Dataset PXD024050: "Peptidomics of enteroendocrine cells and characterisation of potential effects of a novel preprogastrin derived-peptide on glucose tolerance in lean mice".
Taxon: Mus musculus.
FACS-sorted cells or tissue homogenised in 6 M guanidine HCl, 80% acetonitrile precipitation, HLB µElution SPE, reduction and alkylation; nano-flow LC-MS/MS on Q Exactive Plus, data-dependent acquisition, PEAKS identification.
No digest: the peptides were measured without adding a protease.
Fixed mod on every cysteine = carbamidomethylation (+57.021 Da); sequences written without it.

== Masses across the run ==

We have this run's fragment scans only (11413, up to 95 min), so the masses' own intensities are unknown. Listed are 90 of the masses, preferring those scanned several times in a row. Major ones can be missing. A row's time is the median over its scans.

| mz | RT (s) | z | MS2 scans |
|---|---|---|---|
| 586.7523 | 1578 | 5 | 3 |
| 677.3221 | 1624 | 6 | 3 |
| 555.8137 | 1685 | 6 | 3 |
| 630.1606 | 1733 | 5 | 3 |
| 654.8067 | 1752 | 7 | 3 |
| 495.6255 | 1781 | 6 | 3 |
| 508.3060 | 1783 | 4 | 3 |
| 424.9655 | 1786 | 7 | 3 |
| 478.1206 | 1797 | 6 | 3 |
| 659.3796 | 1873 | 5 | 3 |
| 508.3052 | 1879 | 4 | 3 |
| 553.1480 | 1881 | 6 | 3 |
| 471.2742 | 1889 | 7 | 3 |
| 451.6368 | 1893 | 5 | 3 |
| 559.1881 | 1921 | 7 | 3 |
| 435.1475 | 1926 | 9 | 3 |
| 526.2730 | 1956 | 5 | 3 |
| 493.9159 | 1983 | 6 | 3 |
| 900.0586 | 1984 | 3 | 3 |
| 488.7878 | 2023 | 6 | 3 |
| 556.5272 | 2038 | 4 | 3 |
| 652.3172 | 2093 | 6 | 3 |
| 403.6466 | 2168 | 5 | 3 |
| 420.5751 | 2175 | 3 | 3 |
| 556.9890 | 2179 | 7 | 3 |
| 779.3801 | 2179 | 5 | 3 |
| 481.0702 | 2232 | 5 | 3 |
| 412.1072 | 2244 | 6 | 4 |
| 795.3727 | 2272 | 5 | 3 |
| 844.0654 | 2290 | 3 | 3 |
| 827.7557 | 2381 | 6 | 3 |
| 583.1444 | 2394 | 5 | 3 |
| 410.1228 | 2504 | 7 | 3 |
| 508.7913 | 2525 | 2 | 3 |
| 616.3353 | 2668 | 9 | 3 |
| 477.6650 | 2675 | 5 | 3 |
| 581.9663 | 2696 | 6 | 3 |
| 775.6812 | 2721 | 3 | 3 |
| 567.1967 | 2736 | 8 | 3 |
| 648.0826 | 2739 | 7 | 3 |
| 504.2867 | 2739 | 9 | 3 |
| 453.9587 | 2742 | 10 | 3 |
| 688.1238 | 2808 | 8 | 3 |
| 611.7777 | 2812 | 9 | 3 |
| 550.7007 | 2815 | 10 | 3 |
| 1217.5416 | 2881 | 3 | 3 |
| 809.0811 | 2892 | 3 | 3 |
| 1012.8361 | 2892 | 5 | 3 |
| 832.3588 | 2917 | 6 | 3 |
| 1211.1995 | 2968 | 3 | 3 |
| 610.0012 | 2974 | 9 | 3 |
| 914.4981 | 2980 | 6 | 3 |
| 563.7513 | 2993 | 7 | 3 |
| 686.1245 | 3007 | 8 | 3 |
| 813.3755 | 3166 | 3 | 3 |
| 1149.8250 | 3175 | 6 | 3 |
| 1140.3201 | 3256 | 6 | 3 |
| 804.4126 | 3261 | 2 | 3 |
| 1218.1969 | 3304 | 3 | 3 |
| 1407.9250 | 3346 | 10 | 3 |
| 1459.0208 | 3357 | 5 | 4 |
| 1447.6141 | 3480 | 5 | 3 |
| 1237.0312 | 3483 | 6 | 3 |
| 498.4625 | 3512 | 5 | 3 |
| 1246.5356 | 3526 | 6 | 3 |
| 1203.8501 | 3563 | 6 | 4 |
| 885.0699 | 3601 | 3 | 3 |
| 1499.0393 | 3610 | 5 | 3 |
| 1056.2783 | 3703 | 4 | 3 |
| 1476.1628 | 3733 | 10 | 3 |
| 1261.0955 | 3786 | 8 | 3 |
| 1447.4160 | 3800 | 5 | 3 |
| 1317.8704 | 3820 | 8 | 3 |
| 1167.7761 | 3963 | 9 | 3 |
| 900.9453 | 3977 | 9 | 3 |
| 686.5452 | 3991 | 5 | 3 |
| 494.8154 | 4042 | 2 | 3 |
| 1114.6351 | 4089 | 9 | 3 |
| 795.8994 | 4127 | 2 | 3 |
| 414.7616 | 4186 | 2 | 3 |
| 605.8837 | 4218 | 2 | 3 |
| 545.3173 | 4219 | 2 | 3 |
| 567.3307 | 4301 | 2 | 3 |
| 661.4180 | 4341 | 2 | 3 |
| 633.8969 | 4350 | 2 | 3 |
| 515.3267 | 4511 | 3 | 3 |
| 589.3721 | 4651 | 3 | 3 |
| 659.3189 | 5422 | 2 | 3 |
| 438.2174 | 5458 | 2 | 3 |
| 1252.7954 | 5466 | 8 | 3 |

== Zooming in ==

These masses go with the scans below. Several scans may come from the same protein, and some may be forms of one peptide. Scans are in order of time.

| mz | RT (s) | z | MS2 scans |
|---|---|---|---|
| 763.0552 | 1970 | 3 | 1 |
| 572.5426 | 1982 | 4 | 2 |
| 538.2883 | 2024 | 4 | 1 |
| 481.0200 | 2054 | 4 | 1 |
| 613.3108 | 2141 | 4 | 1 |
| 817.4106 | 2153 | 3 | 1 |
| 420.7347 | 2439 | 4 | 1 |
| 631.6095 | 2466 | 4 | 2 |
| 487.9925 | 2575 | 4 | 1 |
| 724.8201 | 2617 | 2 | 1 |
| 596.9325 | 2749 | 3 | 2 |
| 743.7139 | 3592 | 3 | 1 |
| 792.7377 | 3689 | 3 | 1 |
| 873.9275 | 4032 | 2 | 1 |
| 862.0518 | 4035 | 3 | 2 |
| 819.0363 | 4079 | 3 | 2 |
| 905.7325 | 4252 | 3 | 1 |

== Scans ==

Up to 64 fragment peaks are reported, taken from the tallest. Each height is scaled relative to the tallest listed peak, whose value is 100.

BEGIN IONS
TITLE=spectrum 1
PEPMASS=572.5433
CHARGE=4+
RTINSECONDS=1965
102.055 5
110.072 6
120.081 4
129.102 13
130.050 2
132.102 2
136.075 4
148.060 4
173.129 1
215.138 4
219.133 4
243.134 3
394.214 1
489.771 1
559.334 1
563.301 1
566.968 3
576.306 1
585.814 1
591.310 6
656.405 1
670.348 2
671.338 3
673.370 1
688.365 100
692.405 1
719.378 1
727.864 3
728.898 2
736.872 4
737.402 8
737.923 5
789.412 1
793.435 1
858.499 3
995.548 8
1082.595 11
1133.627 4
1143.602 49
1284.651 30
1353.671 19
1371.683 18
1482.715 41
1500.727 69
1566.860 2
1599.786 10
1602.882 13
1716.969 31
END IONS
Interpreted peaks:
  102.06 immonium E
  110.07 immonium H
  130.05 y1-H2O
  148.06 y1
  394.21 y7^2+
  489.77 b9-NH3^2+
  576.31 b11-H2O^2+
  591.31 y5
  656.41 b6
  670.35 y6-H2O
  671.34 y6-NH3
  688.37 y6
  858.50 b8
  995.55 b9
  1082.60 b10
  1284.65 b12
  1353.67 b13-H2O
  1371.68 b13
  1482.72 b14-H2O
  1500.73 b14
  1599.79 b15
Likeliest peptide: LRVSTVTTHSSDSEVPSRVTE (confidence 99%)
From: Clusterin (Clu, Q06890)

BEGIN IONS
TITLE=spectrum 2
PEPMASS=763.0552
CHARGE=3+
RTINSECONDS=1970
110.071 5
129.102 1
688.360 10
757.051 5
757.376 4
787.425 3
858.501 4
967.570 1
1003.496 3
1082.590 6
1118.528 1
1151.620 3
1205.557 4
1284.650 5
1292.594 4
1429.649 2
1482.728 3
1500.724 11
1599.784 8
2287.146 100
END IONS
The same neutral mass as scan 1, in a different charge state and at about the same time. Recurring here: that scan's b8, b10, b12, b14, b15 and y6.
Interpreted peaks:
  110.07 immonium H
  688.36 y6
  757.05 p-H2O^3+
  757.38 p-NH3^3+
  787.43 y7
  858.50 b8
  1003.50 y9
  1082.59 b10
  1118.53 y10
  1151.62 b11-H2O
  1205.56 y11
  1284.65 b12
  1292.59 y12
  1429.65 y13
  1500.72 b14
  1599.78 b15
  2287.15 p
Likeliest peptide: LRVSTVTTHSSDSEVPSRVTE (confidence 90%)
From: Clusterin (Clu, Q06890)

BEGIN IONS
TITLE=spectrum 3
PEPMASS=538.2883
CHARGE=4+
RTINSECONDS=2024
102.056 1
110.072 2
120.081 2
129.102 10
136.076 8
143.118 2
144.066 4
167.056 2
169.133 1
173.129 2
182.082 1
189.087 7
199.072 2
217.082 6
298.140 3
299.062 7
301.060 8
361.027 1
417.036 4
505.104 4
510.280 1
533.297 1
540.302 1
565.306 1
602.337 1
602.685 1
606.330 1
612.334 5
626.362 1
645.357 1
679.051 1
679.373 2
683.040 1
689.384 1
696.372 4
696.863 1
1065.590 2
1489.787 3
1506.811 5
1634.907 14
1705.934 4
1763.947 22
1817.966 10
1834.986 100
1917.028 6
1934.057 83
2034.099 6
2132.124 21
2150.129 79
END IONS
Interpreted peaks:
  102.06 immonium E
  136.08 immonium Y
  189.09 a2
  199.07 b2-H2O
  217.08 b2
  298.14 b3-H2O
  533.30 y8^2+
  612.33 y15^3+
  645.36 y16^3+
  1065.59 y8
  1489.79 y12-NH3
  1506.81 y12
  1634.91 y13
  1763.95 y14
  1817.97 y15-NH3
  1834.99 y15
  1917.03 y16-NH3
  1934.06 y16
  2150.13 p
Likeliest peptide: DTVAEKALQEYRRKSRAE (confidence 90%)
From: Clusterin (Clu, Q06890)

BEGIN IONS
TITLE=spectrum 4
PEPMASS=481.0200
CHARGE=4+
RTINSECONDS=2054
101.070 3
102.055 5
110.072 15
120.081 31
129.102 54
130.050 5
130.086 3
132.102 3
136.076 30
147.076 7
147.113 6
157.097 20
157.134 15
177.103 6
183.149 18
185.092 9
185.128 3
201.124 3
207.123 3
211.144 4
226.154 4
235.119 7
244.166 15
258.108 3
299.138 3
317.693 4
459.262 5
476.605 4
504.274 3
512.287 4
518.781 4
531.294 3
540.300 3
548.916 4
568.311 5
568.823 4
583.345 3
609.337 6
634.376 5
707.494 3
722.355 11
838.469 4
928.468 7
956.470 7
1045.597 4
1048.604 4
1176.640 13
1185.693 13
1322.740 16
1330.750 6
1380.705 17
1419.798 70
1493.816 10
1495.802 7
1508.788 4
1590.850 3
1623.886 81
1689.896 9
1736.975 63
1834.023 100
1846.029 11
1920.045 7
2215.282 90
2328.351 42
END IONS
Interpreted peaks:
  110.07 immonium H
  120.08 immonium F
  129.10 y1-H2O
  130.09 y1-NH3
  136.08 immonium Y
  147.11 y1
  157.10 a2
  183.15 internal PI-CO
  185.09 b2
  207.12 internal PH-CO
  211.14 internal PI
  226.15 y2-H2O
  235.12 internal PH
  244.17 y2
  459.26 y15^4+
  512.29 internal PIGFP
  1185.69 y9
  1322.74 y10
  1419.80 y11
  1623.89 y13
  1736.98 y14
  1834.02 y15
Likeliest peptide: SPIGFPHKRPHFLYPK (confidence 99%)
From: Clusterin (Clu, Q06890)

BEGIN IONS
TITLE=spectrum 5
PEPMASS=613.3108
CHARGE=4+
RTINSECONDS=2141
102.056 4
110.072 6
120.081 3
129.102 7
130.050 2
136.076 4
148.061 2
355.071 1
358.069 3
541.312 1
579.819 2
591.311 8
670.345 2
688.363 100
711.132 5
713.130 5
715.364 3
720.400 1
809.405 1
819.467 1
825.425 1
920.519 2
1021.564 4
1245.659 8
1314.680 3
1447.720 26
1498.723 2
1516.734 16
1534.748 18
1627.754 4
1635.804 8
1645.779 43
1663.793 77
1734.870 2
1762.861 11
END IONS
Relative to scan 1, this peptide measures about 163.07 Da heavier. Recurring here: that scan's y1, y5 and y6. Moved by the same mass: that scan's b6 to 819.47 (b7 here), b8 to 1021.56 (b9 here), b10 to 1245.66 (b11 here), b12 to 1447.72 (b13 here), b13 to 1534.75 (b14 here).
Interpreted peaks:
  102.06 immonium E
  110.07 immonium H
  130.05 y1-H2O
  136.08 immonium Y
  148.06 y1
  541.31 internal PSRVT
  579.82 b10^2+
  591.31 y5
  670.35 y6-H2O
  688.36 y6
  715.36 b13-H2O^2+
  720.40 b6
  819.47 b7
  920.52 b8
  1021.56 b9
  1245.66 b11
  1314.68 b12-H2O
  1447.72 b13
  1516.73 b14-H2O
  1534.75 b14
  1635.80 a15
  1645.78 b15-H2O
  1663.79 b15
  1734.87 a16
  1762.86 b16
Likeliest peptide: YLRVSTVTTHSSDSEVPSRVTE (confidence 99%)
From: Clusterin (Clu, Q06890)

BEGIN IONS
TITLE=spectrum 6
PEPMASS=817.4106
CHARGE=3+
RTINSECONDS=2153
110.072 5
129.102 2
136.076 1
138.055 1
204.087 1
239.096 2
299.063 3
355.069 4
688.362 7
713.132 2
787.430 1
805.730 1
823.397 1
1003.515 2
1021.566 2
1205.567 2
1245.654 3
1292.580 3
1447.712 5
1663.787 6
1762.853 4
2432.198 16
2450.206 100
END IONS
The same neutral mass as scan 5, at another charge and at about the same time. Shared peaks include that scan's b9, b11, b13, b15, b16 and y6.
Interpreted peaks:
  110.07 immonium H
  136.08 immonium Y
  688.36 y6
  787.43 y7
  823.40 b15-H2O^2+
  1021.57 b9
  1205.57 y11
  1245.65 b11
  1447.71 b13
  1663.79 b15
  1762.85 b16
  2450.21 p
Likeliest peptide: YLRVSTVTTHSSDSEVPSRVTE (confidence 90%)
From: Clusterin (Clu, Q06890)

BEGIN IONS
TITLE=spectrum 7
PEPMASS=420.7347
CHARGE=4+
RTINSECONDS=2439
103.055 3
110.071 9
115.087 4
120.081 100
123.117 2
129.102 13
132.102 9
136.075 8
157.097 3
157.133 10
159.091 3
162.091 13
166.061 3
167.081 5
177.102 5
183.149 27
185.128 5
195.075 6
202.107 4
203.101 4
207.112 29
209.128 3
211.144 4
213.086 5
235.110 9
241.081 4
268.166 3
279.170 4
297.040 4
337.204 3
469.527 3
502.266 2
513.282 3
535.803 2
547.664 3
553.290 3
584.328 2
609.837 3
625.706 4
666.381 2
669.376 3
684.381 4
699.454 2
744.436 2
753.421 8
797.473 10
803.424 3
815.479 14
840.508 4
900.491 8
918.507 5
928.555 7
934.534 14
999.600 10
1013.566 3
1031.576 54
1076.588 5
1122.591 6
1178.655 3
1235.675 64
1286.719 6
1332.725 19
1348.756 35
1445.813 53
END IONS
Interpreted peaks:
  110.07 immonium H
  120.08 immonium F
  132.10 y1
  183.15 internal PI-CO
  207.11 a2
  211.14 internal PI
  235.11 b2
  268.17 internal PIG
  279.17 y2
  502.27 b5
  513.28 y4
  584.33 b10^2+
  609.84 y10-NH3^2+
  666.38 y11-NH3^2+
  669.38 y5
  753.42 internal PHKRPH
  797.47 y6
  934.53 y7
  1031.58 y8
  1178.66 y9
  1235.68 y10
  1348.76 y11
  1445.81 y12
Likeliest peptide: FSPIGFPHKRPHFL (confidence 99%)
From: Clusterin (Clu, Q06890)

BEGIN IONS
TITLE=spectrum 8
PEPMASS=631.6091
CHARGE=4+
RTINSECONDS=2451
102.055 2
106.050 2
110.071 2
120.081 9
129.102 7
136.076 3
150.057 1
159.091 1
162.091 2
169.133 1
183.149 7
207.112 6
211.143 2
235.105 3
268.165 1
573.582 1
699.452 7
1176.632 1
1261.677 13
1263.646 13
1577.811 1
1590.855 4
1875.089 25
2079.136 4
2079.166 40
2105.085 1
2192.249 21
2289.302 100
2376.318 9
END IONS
Relative to scan 7, this peptide measures about 843.50 Da heavier. Recurring here: that scan's b2. Moved by the same mass: scan 7's y8 to 1875.09 (y15 here), y10 to 2079.17 (y17 here), y11 to 2192.25 (y18 here), y12 to 2289.30 (y19 here).
Interpreted peaks:
  110.07 immonium H
  120.08 immonium F
  136.08 immonium Y
  183.15 internal PI-CO
  207.11 a2
  211.14 internal PI
  235.11 b2
  268.17 internal PIG
  699.45 y6
  1875.09 y15
  2079.17 y17
  2192.25 y18
  2289.30 y19
  2376.32 y20
Likeliest peptide: FSPIGFPHKRPHFLYPKSRLV (confidence 90%)
From: Clusterin (Clu, Q06890)

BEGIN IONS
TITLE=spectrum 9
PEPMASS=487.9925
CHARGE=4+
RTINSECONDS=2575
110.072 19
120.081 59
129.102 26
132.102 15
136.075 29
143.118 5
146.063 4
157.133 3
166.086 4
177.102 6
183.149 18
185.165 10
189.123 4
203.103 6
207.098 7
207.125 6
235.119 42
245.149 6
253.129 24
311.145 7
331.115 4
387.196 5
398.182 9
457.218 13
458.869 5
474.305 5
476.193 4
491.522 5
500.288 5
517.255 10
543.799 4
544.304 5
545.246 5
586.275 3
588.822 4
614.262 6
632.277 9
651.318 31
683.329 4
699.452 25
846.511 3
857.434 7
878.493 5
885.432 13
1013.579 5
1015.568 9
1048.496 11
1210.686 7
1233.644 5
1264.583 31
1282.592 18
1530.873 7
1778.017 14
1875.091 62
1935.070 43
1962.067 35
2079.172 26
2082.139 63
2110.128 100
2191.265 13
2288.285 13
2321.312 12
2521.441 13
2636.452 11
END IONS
Interpreted peaks:
  110.07 immonium H
  120.08 immonium F
  136.08 immonium Y
  235.12 y2-H2O
  253.13 y2
  398.18 internal PHY
  457.22 y4
  517.26 b13^3+
  545.25 internal PHYF
  632.28 internal PHYFS
  651.32 b5
  857.43 a7
  885.43 b7
  1048.50 b8
  1264.58 b10-H2O
  1282.59 b10
Likeliest peptide: RELHDPHYFSPIGFPH (confidence 90%)
From: Clusterin (Clu, Q06890)

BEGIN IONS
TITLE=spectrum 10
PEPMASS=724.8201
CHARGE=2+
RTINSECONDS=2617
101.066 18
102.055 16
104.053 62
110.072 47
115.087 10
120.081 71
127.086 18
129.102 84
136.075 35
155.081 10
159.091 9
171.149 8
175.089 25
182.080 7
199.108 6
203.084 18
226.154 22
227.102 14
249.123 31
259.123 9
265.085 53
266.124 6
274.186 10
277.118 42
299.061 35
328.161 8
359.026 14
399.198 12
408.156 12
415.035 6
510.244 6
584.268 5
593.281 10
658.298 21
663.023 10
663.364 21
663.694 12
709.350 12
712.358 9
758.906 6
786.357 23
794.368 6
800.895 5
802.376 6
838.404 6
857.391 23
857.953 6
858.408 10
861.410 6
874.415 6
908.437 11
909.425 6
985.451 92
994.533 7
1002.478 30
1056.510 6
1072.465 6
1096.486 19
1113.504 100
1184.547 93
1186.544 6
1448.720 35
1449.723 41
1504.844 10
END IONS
Interpreted peaks:
  102.06 immonium E
  104.05 immonium M
  110.07 immonium H
  120.08 immonium F
  175.09 internal AM-CO
  203.08 internal AM
  249.12 a2
  265.09 y2
  266.12 internal HQ
  277.12 b2
  328.16 internal QAQ
  399.20 internal AQQA
  408.16 b3
  510.24 internal MIHQ
  584.27 b10-NH3^2+
  658.30 b5
  786.36 b6
  857.39 b7
  985.45 b8
  1096.49 b9-NH3
  1113.50 b9
  1184.55 b10
Likeliest peptide: FEMIHQAQQAMD (confidence 99%)
From: Clusterin (Clu, Q06890)

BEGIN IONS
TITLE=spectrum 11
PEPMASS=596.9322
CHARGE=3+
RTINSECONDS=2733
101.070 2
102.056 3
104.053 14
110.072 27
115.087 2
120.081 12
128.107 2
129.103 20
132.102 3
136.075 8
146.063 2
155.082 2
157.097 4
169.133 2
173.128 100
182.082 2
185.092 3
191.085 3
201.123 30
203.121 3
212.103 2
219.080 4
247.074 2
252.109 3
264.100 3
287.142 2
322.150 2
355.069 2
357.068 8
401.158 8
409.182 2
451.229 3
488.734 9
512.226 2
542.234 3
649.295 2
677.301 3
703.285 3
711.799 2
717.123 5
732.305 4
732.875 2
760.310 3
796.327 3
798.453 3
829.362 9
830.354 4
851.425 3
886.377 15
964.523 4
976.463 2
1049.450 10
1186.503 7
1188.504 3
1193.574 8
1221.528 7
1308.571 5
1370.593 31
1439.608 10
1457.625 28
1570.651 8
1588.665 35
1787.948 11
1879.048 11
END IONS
Interpreted peaks:
  104.05 immonium M
  110.07 immonium H
  120.08 immonium F
  136.08 immonium Y
  155.08 internal GP
  157.10 internal SP-CO
  173.13 a2
  185.09 internal SP
  191.09 internal MS-CO
  201.12 b2
  219.08 internal MS
  247.07 y2-NH3
  252.11 internal HN
  264.10 y2
  322.15 internal PSH
  401.16 y3
  409.18 internal SPSH
  542.23 internal PSHYG
  732.31 y6
  829.36 y7
  886.38 y8
  1049.45 y9
  1186.50 y10
  1370.59 y12
  1439.61 y13-H2O
  1457.63 y13
  1570.65 y14-H2O
  1588.67 y14
Likeliest peptide: SLMSPSHYGPPSFHNM (confidence 99%)
From: Clusterin (Clu, Q06890)

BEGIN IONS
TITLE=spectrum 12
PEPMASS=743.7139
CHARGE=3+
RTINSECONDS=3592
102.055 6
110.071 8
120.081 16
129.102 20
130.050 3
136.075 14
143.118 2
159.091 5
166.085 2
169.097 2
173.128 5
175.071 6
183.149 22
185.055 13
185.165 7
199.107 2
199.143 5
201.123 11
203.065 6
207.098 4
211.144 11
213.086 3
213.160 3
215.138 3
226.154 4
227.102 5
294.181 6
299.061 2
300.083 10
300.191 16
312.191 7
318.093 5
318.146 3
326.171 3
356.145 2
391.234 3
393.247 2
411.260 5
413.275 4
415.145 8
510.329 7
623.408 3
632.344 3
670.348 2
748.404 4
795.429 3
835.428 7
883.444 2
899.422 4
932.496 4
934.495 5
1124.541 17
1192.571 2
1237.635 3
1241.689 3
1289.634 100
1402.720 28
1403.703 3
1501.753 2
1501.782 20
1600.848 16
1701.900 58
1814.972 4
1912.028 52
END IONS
Interpreted peaks:
  102.06 immonium E
  120.08 immonium F
  166.09 y1
  173.13 internal TV-CO
  175.07 a2
  183.15 internal PI-CO
  185.06 b2-H2O
  185.17 internal VL-CO
  199.11 internal PE-CO
  199.14 internal VV
  201.12 internal TV
  203.07 b2
  211.14 internal PI
  213.09 internal DP
  213.16 internal VL
  215.14 internal IT
  226.15 internal PK
  227.10 internal PE
  294.18 y2
  300.08 b3-H2O
  300.19 internal TVV
  312.19 internal PIT
  318.09 b3
  326.17 internal DPI
  356.15 internal PEE
  391.23 y3
  411.26 internal PITV
  413.28 internal ITVV
  415.15 b4
  510.33 internal PITVV
  623.41 internal PITVVL
  748.40 y6
  835.43 y7
  934.50 y8
  1192.57 y10
  1289.63 y11
  1402.72 y12
  1501.78 y13
  1600.85 y14
  1701.90 y15
  1814.97 y16
  1912.03 y17
Likeliest peptide: DSDPITVVLPEEVSKDNPKF (confidence 99%)
From: Clusterin (Clu, Q06890)

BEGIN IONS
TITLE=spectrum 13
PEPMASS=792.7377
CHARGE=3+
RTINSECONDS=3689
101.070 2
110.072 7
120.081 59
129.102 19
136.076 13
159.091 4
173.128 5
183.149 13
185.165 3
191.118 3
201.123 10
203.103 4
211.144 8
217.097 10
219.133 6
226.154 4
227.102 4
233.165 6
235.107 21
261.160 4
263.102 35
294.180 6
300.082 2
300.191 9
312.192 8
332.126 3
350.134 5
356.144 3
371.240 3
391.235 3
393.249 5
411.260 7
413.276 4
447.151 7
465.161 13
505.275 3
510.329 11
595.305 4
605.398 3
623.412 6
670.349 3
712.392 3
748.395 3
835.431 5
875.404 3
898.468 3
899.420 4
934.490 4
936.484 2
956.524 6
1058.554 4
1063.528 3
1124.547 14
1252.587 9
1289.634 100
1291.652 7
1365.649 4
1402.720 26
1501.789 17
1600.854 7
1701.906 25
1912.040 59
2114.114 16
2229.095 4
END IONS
Relative to scan 12, the neutral mass is about 147.07 Da heavier. Recurring here: that scan's y7, y8, y11, y12, y13, y14, y15 and y17. Shifted by that mass: that scan's b2 to 350.13 (b3 here), b3 to 465.16 (b4 here).
Interpreted peaks:
  120.08 immonium F
  173.13 internal TV-CO
  183.15 internal PI-CO
  201.12 internal TV
  211.14 internal PI
  226.15 internal PK
  227.10 internal PE
  235.11 a2
  263.10 b2
  294.18 y2
  300.19 internal TVV
  312.19 internal PIT
  332.13 b3-H2O
  350.13 b3
  356.14 internal PEE
  391.24 y3
  411.26 internal PITV
  413.28 internal ITVV
  447.15 b4-H2O
  465.16 b4
  505.28 y4
  510.33 internal PITVV
  623.41 internal PITVVL
  748.40 y6
  835.43 y7
  875.40 b8
  934.49 y8
  956.52 y17^2+
  1063.53 y9
  1289.63 y11
  1402.72 y12
  1501.79 y13
  1600.85 y14
  1701.91 y15
  1912.04 y17
  2114.11 y19
Likeliest peptide: FDSDPITVVLPEEVSKDNPKF (confidence 99%)
From: Clusterin (Clu, Q06890)

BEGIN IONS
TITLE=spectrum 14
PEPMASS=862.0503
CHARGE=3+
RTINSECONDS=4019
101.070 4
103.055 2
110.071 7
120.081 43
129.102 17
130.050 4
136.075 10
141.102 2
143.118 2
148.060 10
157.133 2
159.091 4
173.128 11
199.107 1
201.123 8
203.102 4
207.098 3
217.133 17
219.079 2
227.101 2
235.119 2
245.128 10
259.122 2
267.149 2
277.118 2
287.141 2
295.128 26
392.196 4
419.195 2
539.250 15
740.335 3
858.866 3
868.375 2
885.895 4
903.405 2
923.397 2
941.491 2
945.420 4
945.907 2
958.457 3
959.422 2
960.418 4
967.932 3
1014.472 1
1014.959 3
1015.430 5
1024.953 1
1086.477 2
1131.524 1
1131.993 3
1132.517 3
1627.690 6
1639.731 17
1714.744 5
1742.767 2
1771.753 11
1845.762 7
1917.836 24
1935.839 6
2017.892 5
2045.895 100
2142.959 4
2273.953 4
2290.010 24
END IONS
Interpreted peaks:
  101.07 immonium Q
  110.07 immonium H
  120.08 immonium F
  130.05 y1-H2O
  136.08 immonium Y
  148.06 y1
  173.13 a2
  201.12 b2
  217.13 internal PF-CO
  219.08 internal MS
  245.13 internal PF
  277.12 y2-H2O
  295.13 y2
  392.20 internal PFF
  419.20 b4
  539.25 y4
  740.34 b7
  885.90 b16^2+
  903.41 b8
  945.42 y7
  959.42 b17^2+
  960.42 b9
  1639.73 b15
  1917.84 b17
  2017.89 a18
  2045.90 b18
  2142.96 b19
  2290.01 b20
Likeliest peptide: SLMSPSHYGPPSFHNMFQPFFE (confidence 99%)
From: Clusterin (Clu, Q06890)

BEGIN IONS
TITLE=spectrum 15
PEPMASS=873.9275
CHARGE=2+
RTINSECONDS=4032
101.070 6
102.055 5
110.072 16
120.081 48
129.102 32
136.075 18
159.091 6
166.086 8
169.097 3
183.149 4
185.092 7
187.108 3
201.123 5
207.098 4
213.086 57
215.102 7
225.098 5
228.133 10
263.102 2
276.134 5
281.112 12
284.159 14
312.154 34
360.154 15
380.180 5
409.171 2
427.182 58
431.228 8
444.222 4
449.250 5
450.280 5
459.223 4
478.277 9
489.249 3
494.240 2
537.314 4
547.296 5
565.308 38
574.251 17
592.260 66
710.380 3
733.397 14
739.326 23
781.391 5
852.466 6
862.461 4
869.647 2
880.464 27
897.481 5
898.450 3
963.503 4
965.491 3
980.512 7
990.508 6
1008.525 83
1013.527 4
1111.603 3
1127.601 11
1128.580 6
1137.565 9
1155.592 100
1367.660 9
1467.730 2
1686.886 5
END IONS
Interpreted peaks:
  101.07 immonium Q
  110.07 immonium H
  120.08 immonium F
  166.09 y1
  169.10 internal PA
  185.09 internal SP
  187.11 internal DV-CO
  213.09 internal PD
  215.10 internal DV
  225.10 internal HS
  228.13 b2
  263.10 y2-H2O
  276.13 internal FQ
  281.11 y2
  312.15 internal PDV
  360.15 internal FPD
  380.18 y3
  427.18 internal PDVD
  444.22 internal PAFQ
  450.28 a4
  459.22 internal FPDV
  478.28 b4
  494.24 internal AFQF
  537.31 a5
  547.30 b5-H2O
  565.31 b5
  574.25 y5-H2O
  592.26 y5
  733.40 b7
  739.33 y6
  852.47 a8
  862.46 b8-H2O
  880.46 b8
  990.51 b9-H2O
  1008.53 b9
  1127.60 a10
  1155.59 b10
  1367.66 b12
Likeliest peptide: VQLHSPAFQFPDVDF (confidence 99%)
From: Clusterin (Clu, Q06890)

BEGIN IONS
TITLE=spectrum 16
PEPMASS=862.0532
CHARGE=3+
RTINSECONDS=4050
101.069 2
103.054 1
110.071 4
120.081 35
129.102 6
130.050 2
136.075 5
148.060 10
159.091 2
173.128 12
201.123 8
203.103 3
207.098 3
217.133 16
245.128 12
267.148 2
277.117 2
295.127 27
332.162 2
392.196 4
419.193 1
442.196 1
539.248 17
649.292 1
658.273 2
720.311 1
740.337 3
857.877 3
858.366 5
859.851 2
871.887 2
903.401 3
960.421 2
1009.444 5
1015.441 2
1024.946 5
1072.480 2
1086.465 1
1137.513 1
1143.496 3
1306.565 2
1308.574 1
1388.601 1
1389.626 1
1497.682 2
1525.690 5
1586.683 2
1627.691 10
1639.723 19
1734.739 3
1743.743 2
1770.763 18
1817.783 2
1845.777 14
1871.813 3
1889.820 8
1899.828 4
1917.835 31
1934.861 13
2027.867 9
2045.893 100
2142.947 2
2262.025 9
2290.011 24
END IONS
The same precursor as scan 14. Shared peaks include that scan's b15, b17, b18, b19, b20, y1, y2 and y4.
Interpreted peaks:
  110.07 immonium H
  120.08 immonium F
  130.05 y1-H2O
  136.08 immonium Y
  148.06 y1
  173.13 a2
  201.12 b2
  217.13 internal PF-CO
  245.13 internal PF
  277.12 y2-H2O
  295.13 y2
  332.16 b3
  392.20 internal PFF
  419.19 b4
  442.20 y3
  539.25 y4
  649.29 y5-H2O
  740.34 b7
  903.40 b8
  960.42 b9
  1497.68 a14
  1525.69 b14
  1639.72 b15
  1770.76 b16
  1899.83 b17-H2O
  1917.84 b17
  2027.87 b18-H2O
  2045.89 b18
  2142.95 b19
  2262.03 a20
  2290.01 b20
Likeliest peptide: SLMSPSHYGPPSFHNMFQPFFE (confidence 99%)
From: Clusterin (Clu, Q06890)

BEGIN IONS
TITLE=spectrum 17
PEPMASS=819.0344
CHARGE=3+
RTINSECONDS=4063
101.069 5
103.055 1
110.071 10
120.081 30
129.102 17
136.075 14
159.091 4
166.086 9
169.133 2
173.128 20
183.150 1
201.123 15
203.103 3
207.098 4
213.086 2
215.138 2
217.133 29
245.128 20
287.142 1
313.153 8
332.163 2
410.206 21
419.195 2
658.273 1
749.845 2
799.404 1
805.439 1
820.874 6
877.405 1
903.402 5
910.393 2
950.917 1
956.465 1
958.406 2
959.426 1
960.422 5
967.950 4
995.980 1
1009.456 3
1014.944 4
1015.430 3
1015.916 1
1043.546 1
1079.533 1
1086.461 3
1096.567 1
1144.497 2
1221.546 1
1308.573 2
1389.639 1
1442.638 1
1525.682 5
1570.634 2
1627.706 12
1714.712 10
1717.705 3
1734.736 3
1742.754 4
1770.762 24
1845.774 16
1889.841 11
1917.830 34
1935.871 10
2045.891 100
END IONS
Against scan 14, this peptide measures about 129.05 Da lighter. Shared peaks include scan 14's b2, b4, b8, b9, b17, b17^2+ and b18. Shifted by that mass: scan 14's y2 to 166.09 (y1 here), y4 to 410.21 (y3 here).
Interpreted peaks:
  110.07 immonium H
  120.08 immonium F
  136.08 immonium Y
  166.09 y1
  173.13 a2
  201.12 b2
  217.13 internal PF-CO
  245.13 internal PF
  313.15 y2
  332.16 b3
  410.21 y3
  419.20 b4
  903.40 b8
  950.92 b17-NH3^2+
  959.43 b17^2+
  960.42 b9
  1014.94 b18-NH3^2+
  1525.68 b14
  1770.76 b16
  1889.84 a17
  1917.83 b17
  2045.89 b18
Likeliest peptide: SLMSPSHYGPPSFHNMFQPFF (confidence 99%)
From: Clusterin (Clu, Q06890)

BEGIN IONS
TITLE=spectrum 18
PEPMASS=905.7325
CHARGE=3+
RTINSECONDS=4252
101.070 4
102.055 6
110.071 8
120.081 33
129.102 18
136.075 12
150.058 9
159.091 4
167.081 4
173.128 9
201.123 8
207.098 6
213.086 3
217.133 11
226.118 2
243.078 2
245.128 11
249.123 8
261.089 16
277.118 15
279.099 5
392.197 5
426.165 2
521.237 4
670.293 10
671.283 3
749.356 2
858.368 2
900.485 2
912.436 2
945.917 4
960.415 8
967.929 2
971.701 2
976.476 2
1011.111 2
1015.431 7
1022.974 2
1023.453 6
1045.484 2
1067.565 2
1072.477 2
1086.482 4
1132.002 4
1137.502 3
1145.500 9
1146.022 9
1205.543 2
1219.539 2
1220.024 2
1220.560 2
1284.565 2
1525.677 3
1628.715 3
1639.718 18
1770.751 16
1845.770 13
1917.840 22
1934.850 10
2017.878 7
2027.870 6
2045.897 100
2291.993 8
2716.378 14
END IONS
Relative to scan 16, this peptide measures about 131.04 Da heavier. Recurring here: that scan's b2, b9, b14, b15, b16, b17 and b18. Shifted by that mass: scan 16's y1 to 279.10 (y2 here), y2 to 426.17 (y3 here), y4 to 670.29 (y5 here).
Interpreted peaks:
  101.07 immonium Q
  102.06 immonium E
  110.07 immonium H
  120.08 immonium F
  136.08 immonium Y
  150.06 y1
  173.13 a2
  201.12 b2
  226.12 internal QP
  245.13 internal LM
  249.12 internal FE-CO
  261.09 y2-H2O
  277.12 internal FE
  279.10 y2
  392.20 internal PFF
  426.17 y3
  521.24 internal PFFE
  670.29 y5
  960.42 b9
  1023.45 b18^2+
  1145.50 b20^2+
  1525.68 b14
  1639.72 b15
  1770.75 b16
  1917.84 b17
  2027.87 b18-H2O
  2045.90 b18
Likeliest peptide: SLMSPSHYGPPSFHNMFQPFFEM (confidence 90%)
From: Clusterin (Clu, Q06890)

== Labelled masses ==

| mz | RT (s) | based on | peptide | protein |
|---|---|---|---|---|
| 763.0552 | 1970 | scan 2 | LRVSTVTTHSSDSEVPSRVTE | Clu |
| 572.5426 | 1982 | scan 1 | LRVSTVTTHSSDSEVPSRVTE | Clu |
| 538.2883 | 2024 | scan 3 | DTVAEKALQEYRRKSRAE | Clu |
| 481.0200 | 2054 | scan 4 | SPIGFPHKRPHFLYPK | Clu |
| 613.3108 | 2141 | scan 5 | YLRVSTVTTHSSDSEVPSRVTE | Clu |
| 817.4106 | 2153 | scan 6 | YLRVSTVTTHSSDSEVPSRVTE | Clu |
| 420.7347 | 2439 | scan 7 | FSPIGFPHKRPHFL | Clu |
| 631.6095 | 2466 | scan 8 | FSPIGFPHKRPHFLYPKSRLV | Clu |
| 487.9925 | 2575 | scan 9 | RELHDPHYFSPIGFPH | Clu |
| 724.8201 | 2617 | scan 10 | FEMIHQAQQAMD | Clu |
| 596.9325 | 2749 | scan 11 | SLMSPSHYGPPSFHNM | Clu |
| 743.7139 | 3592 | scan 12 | DSDPITVVLPEEVSKDNPKF | Clu |
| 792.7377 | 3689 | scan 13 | FDSDPITVVLPEEVSKDNPKF | Clu |
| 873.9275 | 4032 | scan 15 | VQLHSPAFQFPDVDF | Clu |
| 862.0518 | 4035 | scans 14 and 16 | SLMSPSHYGPPSFHNMFQPFFE | Clu |
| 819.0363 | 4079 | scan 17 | SLMSPSHYGPPSFHNMFQPFF | Clu |
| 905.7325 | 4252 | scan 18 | SLMSPSHYGPPSFHNMFQPFFEM | Clu |

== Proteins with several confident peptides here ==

- Scans 1, 2, 3, 4, 5, 6, 7, 8, 9, 10, 11, 12, 13, 14, 15, 16, 17 and 18: 15 peptides of Clusterin (Clu, Q06890). These scans cover residues 197-225, 227-273, 382-403, 409-429 and 431-448 of its 448 residues.